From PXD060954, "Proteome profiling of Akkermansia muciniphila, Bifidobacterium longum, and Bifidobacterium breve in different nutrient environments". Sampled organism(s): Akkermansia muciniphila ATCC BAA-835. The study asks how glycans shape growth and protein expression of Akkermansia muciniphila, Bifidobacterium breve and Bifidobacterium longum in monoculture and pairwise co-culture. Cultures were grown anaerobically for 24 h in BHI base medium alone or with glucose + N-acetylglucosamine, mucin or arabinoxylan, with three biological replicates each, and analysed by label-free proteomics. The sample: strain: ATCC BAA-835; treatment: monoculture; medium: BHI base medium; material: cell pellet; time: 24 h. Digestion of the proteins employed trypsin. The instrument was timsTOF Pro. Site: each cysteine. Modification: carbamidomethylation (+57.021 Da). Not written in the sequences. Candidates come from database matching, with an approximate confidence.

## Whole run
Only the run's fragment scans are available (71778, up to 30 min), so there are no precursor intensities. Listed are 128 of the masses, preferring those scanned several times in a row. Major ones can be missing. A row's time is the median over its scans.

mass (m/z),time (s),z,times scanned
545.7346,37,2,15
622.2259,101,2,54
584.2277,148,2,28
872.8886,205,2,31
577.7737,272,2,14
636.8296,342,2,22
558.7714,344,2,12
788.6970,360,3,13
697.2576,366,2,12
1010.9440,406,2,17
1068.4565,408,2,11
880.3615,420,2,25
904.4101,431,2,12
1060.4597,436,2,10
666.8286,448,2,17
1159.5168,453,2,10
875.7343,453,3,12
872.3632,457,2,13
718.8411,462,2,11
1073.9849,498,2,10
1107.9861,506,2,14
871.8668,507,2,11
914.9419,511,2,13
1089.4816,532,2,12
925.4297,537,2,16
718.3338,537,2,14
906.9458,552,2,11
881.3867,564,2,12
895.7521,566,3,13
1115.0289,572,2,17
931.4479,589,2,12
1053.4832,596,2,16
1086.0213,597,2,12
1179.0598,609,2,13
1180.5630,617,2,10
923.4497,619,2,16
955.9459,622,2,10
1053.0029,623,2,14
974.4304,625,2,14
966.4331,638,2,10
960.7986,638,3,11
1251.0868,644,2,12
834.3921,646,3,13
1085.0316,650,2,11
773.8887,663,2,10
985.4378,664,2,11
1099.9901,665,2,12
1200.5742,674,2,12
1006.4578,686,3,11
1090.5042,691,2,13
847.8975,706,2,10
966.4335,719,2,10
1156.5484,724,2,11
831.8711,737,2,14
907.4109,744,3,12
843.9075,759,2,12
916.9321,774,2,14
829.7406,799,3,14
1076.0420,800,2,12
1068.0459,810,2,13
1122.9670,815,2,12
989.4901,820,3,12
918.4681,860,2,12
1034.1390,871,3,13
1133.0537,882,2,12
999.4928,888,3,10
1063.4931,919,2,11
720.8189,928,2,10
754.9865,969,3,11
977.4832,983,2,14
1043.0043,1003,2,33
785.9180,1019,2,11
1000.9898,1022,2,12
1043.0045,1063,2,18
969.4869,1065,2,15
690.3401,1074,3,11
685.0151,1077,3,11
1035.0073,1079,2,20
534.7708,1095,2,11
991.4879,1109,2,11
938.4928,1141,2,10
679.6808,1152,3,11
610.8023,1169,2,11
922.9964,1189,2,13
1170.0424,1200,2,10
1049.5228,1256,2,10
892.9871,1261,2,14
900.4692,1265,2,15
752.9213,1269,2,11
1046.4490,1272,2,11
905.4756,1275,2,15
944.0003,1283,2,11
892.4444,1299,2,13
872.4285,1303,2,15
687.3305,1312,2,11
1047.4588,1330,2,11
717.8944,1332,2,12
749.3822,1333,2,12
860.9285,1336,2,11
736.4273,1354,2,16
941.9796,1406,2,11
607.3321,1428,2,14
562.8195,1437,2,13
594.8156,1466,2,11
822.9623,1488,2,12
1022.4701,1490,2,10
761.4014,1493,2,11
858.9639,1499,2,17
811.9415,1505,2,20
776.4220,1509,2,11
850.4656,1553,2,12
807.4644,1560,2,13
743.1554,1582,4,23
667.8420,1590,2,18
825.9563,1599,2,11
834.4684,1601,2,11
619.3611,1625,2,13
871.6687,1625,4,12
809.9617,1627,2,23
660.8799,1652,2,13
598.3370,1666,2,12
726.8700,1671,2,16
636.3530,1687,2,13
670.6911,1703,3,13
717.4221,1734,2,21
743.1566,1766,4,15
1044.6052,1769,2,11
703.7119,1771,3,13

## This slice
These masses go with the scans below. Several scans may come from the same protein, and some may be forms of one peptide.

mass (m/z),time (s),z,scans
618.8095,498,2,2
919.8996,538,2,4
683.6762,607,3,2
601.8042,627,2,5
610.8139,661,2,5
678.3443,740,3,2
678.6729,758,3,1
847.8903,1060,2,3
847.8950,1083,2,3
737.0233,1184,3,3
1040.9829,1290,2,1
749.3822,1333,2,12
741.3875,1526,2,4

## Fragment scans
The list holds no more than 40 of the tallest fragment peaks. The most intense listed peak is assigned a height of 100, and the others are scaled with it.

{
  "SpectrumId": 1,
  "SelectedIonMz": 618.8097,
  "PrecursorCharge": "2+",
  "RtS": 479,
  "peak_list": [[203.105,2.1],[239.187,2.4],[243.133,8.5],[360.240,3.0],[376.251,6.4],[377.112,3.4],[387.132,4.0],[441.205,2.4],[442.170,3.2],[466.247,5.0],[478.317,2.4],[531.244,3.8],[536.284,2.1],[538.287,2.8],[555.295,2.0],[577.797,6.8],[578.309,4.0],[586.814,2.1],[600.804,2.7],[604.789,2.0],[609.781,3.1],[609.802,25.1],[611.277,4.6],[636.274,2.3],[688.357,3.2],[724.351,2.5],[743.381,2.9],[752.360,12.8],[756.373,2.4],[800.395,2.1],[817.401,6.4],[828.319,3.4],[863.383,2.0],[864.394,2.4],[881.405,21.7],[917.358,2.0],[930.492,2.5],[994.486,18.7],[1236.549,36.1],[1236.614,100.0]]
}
Fragment assignments:
mz,ion
243.133,b2
376.251,y3
377.112,internal M[Oxidation]ND
441.205,y7^2
586.814,p-CH4SO^2
609.802,p-H2O^2
688.357,y6-CH4SO
752.360,y6
817.401,y7-CH4SO
863.383,y7-H2O
881.405,y7
930.492,y8-CH4SO
994.486,y8
1236.614,p
Candidate: ELIEM[Oxidation]NDTKK
Probability correct: 90%
Close rivals: none found

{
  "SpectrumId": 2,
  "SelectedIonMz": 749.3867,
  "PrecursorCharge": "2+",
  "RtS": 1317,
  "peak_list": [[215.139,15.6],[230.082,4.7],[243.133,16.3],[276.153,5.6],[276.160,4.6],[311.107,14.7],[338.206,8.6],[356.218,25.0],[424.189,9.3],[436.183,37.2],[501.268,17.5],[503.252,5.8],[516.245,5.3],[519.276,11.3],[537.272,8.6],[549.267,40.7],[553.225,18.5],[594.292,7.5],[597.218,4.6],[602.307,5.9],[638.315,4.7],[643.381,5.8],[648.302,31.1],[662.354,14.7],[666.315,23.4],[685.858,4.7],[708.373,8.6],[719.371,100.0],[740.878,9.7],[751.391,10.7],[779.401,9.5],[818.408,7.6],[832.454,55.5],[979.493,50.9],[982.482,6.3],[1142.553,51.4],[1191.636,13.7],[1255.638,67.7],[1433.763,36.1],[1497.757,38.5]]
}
Fragment assignments:
mz,ion
215.139,a2
243.133,b2
276.153,y2
311.107,internal YM[Oxidation]
338.206,b3-H2O
356.218,b3
424.189,internal LYM[Oxidation]
436.183,y3
501.268,b4-H2O
516.245,internal LLCE
519.276,b4
537.272,internal ILYM[Oxidation]
549.267,y4
638.315,a5
648.302,b5-H2O
662.354,y5
666.315,b5
719.371,y6
740.878,p-NH3^2
779.401,b6
818.408,b7-H2O
832.454,y7
979.493,y8
1142.553,y9
1191.636,y10-CH4SO
1255.638,y10
1497.757,p
Candidate: EILYM[Oxidation]IGLLCEK
Probability correct: 99%
Close rivals: none found

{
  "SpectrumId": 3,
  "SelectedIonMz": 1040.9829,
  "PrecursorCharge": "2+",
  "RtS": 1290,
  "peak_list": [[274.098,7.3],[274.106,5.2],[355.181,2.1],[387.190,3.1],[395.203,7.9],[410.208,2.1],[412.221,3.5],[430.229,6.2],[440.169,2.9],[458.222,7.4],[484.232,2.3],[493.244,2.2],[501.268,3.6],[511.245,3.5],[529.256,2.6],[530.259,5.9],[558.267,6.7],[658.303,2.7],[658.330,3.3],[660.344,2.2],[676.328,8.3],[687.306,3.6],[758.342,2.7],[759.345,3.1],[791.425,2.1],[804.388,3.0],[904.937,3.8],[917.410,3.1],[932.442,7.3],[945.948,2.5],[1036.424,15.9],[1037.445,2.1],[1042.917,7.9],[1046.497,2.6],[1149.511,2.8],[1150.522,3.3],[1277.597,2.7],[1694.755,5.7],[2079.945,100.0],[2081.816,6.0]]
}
Fragment assignments:
mz,ion
274.106,b3
387.190,b4
395.203,y3
430.229,a5
458.222,b5
501.268,a6
511.245,b6-H2O
529.256,b6
558.267,y4
658.330,b7-H2O
676.328,b7
687.306,y5
758.342,y6
804.388,b8
932.442,b9
1036.424,y8
1149.511,y9
1150.522,y9 M+1
1277.597,y10
1694.755,y14
Candidate: GESLAAFQQIYDAEYGYR
Probability correct: 99%
Close rivals: none found

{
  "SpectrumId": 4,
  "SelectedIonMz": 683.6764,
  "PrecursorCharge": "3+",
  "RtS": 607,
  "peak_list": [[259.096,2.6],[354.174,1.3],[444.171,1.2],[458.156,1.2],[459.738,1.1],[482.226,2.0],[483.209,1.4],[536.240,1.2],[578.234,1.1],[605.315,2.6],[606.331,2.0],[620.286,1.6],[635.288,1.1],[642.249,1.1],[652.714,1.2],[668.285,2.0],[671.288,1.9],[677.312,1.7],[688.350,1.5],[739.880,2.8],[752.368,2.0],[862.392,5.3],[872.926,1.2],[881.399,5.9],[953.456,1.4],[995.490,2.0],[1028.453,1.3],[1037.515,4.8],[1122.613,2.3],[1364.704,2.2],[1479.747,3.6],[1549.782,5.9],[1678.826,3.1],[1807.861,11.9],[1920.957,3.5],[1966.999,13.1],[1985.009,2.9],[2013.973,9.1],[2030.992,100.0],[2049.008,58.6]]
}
Fragment assignments:
mz,ion
482.226,b4-H2O
483.209,b4-NH3
605.315,y5
668.285,b6-NH3
739.880,y12^2
752.368,y6
881.399,y7
1037.515,b9-H2O
1364.704,y11
1549.782,y13
1678.826,y14
1807.861,y15
1920.957,y16
2049.008,p
Candidate: QLEEANKELIEM[Oxidation]NDTKK
Probability correct: 99%
Close rivals: none found

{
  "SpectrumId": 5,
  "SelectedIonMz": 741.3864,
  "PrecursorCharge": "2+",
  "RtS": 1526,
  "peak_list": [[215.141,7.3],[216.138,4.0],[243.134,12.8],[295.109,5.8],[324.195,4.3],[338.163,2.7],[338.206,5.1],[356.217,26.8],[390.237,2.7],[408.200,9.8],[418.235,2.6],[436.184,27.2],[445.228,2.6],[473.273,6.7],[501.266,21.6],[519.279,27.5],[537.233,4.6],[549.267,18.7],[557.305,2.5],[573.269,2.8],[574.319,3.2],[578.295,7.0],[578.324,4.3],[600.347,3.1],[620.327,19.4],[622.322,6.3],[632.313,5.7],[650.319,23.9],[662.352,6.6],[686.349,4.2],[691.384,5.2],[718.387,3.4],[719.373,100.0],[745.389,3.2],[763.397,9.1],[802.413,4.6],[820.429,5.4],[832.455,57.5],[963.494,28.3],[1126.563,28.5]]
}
Against scan 2, this peptide measures about 16.00 Da lighter. The peaks in common include scan 2's b2, b3, b4, y3, y4, y5, y6 and y7. Shifted by that mass: that scan's b5 to 650.319, b6 to 763.397, y8 to 963.494, y9 to 1126.563.
Fragment assignments:
mz,ion
215.141,a2
243.134,b2
295.109,internal YM
338.206,b3-H2O
356.217,b3
390.237,internal ILY
436.184,y3
501.266,b4-H2O
519.279,b4
549.267,y4
620.327,y10^2
622.322,a5
632.313,b5-H2O
650.319,b5
662.352,y5
719.373,y6
745.389,b6-H2O
763.397,b6
802.413,b7-H2O
820.429,b7
832.455,y7
963.494,y8
1126.563,y9
Candidate: EILYMIGLLCEK
Probability correct: 99%
Close rivals: none found

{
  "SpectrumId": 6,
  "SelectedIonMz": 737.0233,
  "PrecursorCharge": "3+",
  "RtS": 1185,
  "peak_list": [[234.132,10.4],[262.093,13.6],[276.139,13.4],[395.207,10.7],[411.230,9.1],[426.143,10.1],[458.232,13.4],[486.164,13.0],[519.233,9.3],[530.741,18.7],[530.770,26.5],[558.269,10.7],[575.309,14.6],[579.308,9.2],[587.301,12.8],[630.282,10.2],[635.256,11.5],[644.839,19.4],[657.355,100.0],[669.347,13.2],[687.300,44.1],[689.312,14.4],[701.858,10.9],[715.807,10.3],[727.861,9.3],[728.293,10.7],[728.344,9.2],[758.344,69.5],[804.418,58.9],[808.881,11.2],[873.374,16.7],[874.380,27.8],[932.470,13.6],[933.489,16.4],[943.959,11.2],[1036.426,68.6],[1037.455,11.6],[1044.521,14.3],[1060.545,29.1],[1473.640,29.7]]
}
Compared with scan 3, this peptide measures about 128.10 Da heavier. The peaks in common include scan 3's y3, y4, y5, y6 and y8. Shifted by that mass: scan 3's b6 to 657.355 (b7 here), b7 to 804.418 (b8 here), b8 to 932.470 (b9 here), b9 to 1060.545 (b10 here).
Fragment assignments:
mz,ion
395.207,y3
458.232,b9-NH3^2
530.770,b10^2
558.269,y4
630.282,y10-H2O^2
657.355,b7
687.300,y5
758.344,y6
804.418,b8
873.374,y7
932.470,b9
1036.426,y8
1060.545,b10
Candidate: KGESLAAFQQIYDAEYGYR
Probability correct: 99%
Close rivals: none found

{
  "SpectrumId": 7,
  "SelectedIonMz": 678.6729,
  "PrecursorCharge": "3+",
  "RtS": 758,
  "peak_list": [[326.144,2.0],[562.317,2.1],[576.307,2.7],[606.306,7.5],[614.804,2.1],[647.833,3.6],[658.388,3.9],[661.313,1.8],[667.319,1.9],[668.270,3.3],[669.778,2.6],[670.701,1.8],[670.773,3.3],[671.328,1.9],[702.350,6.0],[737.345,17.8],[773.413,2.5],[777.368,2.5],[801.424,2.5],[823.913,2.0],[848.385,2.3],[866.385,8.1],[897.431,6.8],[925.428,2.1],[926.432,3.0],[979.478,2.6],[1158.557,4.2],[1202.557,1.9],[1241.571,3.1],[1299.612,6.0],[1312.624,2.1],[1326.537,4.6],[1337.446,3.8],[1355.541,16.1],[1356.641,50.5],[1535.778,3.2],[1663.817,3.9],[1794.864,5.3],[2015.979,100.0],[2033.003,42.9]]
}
Compared with scan 4, this peptide measures about 15.01 Da lighter. Shifted by that mass: scan 4's y6 to 737.345, y7 to 866.385, y14 to 1663.817.
Fragment assignments:
mz,ion
576.307,b10-NH3^2
606.306,y5
737.345,y6
848.385,y7-H2O
866.385,y7
925.428,b8-NH3
979.478,y8
1663.817,y14
Candidate: QLEEANKELIEMN[Deamidated]DTKK
Probability correct: 65%
Close rivals: none found

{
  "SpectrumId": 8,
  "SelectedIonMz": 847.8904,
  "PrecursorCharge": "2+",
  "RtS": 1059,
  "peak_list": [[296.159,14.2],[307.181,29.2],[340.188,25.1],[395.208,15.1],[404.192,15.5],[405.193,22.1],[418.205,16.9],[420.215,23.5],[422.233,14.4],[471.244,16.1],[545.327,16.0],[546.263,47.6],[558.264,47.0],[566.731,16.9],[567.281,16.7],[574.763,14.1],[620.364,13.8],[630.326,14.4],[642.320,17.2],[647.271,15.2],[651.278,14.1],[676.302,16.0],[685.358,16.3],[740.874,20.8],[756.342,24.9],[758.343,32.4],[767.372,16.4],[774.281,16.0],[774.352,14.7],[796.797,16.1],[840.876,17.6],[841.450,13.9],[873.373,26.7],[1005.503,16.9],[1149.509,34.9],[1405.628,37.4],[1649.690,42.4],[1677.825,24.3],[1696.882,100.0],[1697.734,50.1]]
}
Relative to scan 3, the neutral mass is about 386.18 Da lighter. The peaks in common include that scan's y4, y6 and y9. Moved by the same mass: scan 3's b8 to 418.205 (b4 here), b9 to 546.263 (b5 here).
Fragment assignments:
mz,ion
404.192,internal FQQ
418.205,b4
546.263,b5
558.264,y4
642.320,b6-NH3
758.343,y6
873.373,y7
1149.509,y9
1405.628,y11
Candidate: AAFQQIYDAEYGYR
Probability correct: 99%
Close rivals: none found

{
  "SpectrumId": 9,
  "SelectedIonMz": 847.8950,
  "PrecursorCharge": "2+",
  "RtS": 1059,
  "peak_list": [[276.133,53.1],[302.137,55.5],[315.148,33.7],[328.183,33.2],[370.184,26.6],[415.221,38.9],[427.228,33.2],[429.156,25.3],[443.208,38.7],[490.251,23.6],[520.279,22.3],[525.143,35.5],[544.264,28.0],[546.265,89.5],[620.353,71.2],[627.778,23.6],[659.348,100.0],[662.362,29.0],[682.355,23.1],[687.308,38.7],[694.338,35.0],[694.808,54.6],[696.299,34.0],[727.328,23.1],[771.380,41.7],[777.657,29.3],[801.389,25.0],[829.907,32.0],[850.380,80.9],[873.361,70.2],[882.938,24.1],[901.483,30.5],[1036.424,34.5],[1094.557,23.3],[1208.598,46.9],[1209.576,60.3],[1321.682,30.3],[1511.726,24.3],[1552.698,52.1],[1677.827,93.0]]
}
Relative to scan 3, this peptide measures about 386.18 Da lighter. Shared peaks include scan 3's y5 and y8. Shifted by that mass: scan 3's b9 to 546.265 (b5 here).
Fragment assignments:
mz,ion
546.265,b5
659.348,b6
687.308,y5
694.808,y11-NH3^2
873.361,y7
1036.424,y8
1552.698,y12
Candidate: AAFQQIYDAEYGYR
Probability correct: 65%
Close rivals: none found

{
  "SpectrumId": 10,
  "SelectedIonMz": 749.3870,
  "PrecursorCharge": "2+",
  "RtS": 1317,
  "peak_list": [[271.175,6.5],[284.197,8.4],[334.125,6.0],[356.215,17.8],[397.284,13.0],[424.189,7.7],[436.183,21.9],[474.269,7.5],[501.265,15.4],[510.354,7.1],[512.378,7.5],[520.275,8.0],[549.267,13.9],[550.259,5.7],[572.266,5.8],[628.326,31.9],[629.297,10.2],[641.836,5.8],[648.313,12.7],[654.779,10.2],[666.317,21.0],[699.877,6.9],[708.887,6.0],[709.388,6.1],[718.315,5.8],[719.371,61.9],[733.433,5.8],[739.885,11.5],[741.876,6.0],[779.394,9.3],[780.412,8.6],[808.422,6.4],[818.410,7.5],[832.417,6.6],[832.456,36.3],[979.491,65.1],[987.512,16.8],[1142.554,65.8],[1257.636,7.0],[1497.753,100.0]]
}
Same precursor as scan 2 and at about the same time. The peaks in common include scan 2's b5, b6, y3, y4, y6, y7, y8 and y9.
Fragment assignments:
mz,ion
284.197,internal IGL
356.215,b3
424.189,internal LYM[Oxidation]
436.183,y3
501.265,b4-H2O
549.267,y4
628.326,y10^2
666.317,b5
719.371,y6
779.394,b6
818.410,b7-H2O
832.456,y7
979.491,y8
1142.554,y9
1497.753,p
Candidate: EILYM[Oxidation]IGLLCEK
Probability correct: 99%
Close rivals: none found

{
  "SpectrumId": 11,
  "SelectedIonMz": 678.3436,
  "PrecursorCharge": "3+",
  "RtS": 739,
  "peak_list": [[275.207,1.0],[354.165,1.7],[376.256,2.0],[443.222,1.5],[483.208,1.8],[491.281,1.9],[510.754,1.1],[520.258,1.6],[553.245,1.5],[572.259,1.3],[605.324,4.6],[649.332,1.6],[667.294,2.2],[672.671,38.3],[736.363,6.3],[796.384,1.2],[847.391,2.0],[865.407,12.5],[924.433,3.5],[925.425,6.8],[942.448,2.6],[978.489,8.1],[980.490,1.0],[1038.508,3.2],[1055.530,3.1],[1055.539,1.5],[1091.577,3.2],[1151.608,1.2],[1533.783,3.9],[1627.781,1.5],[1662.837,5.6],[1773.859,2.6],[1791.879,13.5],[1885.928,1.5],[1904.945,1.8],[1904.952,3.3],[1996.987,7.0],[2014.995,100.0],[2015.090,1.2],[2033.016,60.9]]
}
Relative to scan 4, this peptide measures about 16.00 Da lighter. Shared peaks include that scan's y5. Moved by the same mass: that scan's y6 to 736.363, y7 to 865.407, y13 to 1533.783, y14 to 1662.837, y15 to 1791.879.
Fragment assignments:
mz,ion
275.207,y2
354.165,b3-NH3
376.256,y3
443.222,internal EANK
483.208,b4-NH3
491.281,y4
605.324,y5
649.332,b11^2
672.671,p-NH3^3
736.363,y6
796.384,b7-NH3
847.391,y7-H2O
865.407,y7
924.433,b8-H2O
925.425,b8-NH3
942.448,b8
978.489,y8
1038.508,b9-NH3
1055.539,b9
1091.577,y9
1151.608,b10-NH3
1533.783,y13
1662.837,y14
1773.859,y15-H2O
1791.879,y15
1904.952,y16
2033.016,p
Candidate: QLEEANKELIEMNDTKK
Probability correct: 99%
Close rivals: none found

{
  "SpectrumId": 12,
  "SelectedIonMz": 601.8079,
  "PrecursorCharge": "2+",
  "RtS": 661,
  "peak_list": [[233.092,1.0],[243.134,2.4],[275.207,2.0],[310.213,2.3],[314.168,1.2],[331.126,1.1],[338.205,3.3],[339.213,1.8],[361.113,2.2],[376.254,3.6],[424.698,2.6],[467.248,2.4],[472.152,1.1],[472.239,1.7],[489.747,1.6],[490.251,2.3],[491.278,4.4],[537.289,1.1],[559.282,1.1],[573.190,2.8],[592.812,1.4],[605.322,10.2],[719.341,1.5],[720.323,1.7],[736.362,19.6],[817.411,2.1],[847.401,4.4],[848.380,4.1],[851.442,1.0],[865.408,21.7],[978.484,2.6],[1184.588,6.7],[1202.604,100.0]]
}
Against scan 11, this peptide measures about 830.41 Da lighter. Recurring here: that scan's y2, y3, y4, y5, y6, y7 and y8.
Fragment assignments:
mz,ion
243.134,internal IE
275.207,y2
310.213,a3
338.205,b3
361.113,internal MND
376.254,y3
424.698,y7-NH3^2
467.248,b4
489.747,y8^2
491.278,y4
537.289,y9-H2O^2
605.322,y5
719.341,y6-NH3
736.362,y6
847.401,y7-H2O
848.380,y7-NH3
865.408,y7
978.484,y8
1202.604,p
Candidate: [Glu->pyro-Glu]-ELIEMNDTKK
Probability correct: 65%
Close rivals: none found

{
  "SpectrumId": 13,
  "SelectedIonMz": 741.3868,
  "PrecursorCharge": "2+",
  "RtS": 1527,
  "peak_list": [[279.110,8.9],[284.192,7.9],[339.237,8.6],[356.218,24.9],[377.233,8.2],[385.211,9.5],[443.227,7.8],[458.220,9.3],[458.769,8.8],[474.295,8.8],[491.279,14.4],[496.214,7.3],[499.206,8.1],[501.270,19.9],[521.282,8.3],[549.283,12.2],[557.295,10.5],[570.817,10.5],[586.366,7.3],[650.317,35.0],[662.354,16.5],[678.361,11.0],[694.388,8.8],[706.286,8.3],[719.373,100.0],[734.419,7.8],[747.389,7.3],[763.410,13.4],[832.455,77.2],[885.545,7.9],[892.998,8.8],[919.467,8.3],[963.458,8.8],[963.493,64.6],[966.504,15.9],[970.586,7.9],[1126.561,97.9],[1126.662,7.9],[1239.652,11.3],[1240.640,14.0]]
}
The same precursor as scan 5 and at about the same time. Recurring here: that scan's b3, b5, b6, y5, y6, y7, y8 and y9.
Fragment assignments:
mz,ion
356.218,b3
501.270,b4-H2O
650.317,b5
662.354,y5
719.373,y6
763.410,b6
832.455,y7
963.493,y8
1126.561,y9
1239.652,y10
Candidate: EILYMIGLLCEK
Probability correct: 99%
Close rivals: none found

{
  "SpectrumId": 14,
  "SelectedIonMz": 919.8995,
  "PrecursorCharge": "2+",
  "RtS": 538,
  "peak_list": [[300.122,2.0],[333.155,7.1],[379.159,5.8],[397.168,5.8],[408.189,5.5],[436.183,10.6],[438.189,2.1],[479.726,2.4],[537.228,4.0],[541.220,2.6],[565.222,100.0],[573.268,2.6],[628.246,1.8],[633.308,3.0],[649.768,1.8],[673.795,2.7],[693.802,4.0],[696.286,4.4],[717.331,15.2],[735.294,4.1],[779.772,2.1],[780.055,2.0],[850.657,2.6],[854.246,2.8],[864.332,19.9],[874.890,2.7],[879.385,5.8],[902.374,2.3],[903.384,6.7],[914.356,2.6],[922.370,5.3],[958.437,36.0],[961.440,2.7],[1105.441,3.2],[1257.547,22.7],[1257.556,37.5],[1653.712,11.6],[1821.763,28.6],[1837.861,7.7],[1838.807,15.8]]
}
Fragment assignments: -
Candidate: unknown

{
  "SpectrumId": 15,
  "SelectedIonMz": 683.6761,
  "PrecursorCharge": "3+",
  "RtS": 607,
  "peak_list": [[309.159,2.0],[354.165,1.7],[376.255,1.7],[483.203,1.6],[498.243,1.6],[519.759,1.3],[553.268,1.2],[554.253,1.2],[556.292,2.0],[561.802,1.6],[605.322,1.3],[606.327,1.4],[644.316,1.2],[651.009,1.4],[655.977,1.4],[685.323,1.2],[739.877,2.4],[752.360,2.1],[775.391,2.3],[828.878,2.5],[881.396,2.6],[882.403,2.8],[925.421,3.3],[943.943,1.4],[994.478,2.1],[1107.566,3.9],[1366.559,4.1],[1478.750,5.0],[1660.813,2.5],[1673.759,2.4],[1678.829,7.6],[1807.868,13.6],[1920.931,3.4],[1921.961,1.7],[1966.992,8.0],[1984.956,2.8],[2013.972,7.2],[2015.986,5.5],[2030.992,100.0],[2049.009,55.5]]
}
Same precursor as scan 4 and at about the same time. The peaks in common include that scan's y5, y6, y7, y12^2, y14, y15 and y16.
Fragment assignments:
mz,ion
354.165,b3-NH3
376.255,y3
483.203,b4-NH3
519.759,b9-NH3^2
553.268,b5-H2O
554.253,b5-NH3
605.322,y5
685.323,b6
739.877,y12^2
752.360,y6
775.391,y13^2
828.878,b14-NH3^2
881.396,y7
882.403,y7 M+1
925.421,b8-NH3
994.478,y8
1107.566,y9
1478.750,y12
1660.813,y14-H2O
1673.759,b14
1678.829,y14
1807.868,y15
1920.931,y16
2049.009,p
Candidate: QLEEANKELIEM[Oxidation]NDTKK
Probability correct: 99%
Close rivals: none found

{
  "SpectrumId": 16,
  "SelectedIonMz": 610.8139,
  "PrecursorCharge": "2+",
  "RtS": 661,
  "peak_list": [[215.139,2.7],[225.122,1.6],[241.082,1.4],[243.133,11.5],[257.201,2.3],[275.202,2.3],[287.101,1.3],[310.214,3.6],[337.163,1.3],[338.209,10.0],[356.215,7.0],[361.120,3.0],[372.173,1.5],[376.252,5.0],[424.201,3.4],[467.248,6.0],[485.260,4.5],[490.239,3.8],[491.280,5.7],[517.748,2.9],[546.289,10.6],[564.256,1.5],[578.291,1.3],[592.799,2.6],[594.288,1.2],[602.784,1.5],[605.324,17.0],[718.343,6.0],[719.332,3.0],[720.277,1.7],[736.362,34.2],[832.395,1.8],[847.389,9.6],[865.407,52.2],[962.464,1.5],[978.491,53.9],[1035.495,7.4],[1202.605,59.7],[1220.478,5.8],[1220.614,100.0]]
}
Compared with scan 1, the neutral mass is about 15.99 Da lighter. Recurring here: scan 1's b2 and y3. Moved by the same mass: scan 1's y6 to 736.362, y7 to 865.407, y8 to 978.491.
Fragment assignments:
mz,ion
215.139,a2
225.122,b2-H2O
243.133,b2
338.209,b3-H2O
356.215,b3
376.252,y3
424.201,y7-H2O^2
467.248,b4-H2O
485.260,b4
491.280,y4
546.289,y9^2
605.324,y5
718.343,y6-H2O
719.332,y6-NH3
736.362,y6
847.389,y7-H2O
865.407,y7
978.491,y8
1220.614,p
Candidate: ELIEMNDTKK
Probability correct: 99%
Close rivals: none found

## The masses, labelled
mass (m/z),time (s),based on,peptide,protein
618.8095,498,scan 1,ELIEM[Oxidation]NDTKK,Tetratricopeptide repeat protein (B2UKZ2)
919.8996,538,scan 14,unknown,-
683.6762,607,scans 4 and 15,QLEEANKELIEM[Oxidation]NDTKK,Tetratricopeptide repeat protein (B2UKZ2)
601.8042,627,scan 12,[Glu->pyro-Glu]-ELIEMNDTKK (uncertain),"Tetratricopeptide repeat protein (B2UKZ2), if the peptide is right"
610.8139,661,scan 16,ELIEMNDTKK,Tetratricopeptide repeat protein (B2UKZ2)
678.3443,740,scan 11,QLEEANKELIEMNDTKK,Tetratricopeptide repeat protein (B2UKZ2)
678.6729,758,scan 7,QLEEANKELIEMN[Deamidated]DTKK (uncertain),"Tetratricopeptide repeat protein (B2UKZ2), if the peptide is right"
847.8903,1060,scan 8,AAFQQIYDAEYGYR,Tetratricopeptide repeat protein (B2UKZ2)
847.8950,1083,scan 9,AAFQQIYDAEYGYR (uncertain),"Tetratricopeptide repeat protein (B2UKZ2), if the peptide is right"
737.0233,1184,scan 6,KGESLAAFQQIYDAEYGYR,Tetratricopeptide repeat protein (B2UKZ2)
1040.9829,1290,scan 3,GESLAAFQQIYDAEYGYR,Tetratricopeptide repeat protein (B2UKZ2)
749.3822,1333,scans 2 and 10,EILYM[Oxidation]IGLLCEK,Tetratricopeptide repeat protein (B2UKZ2)
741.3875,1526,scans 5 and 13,EILYMIGLLCEK,Tetratricopeptide repeat protein (B2UKZ2)

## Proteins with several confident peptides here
- Scans 1, 2, 3, 4, 5, 6, 8, 10, 11, 13, 15 and 16: 6 peptides of Tetratricopeptide repeat protein (Amuc_1443, B2UKZ2). These scans cover residues 398-426 and 430-448 of its 460 residues. Scans 7, 9 and 12 may belong here too.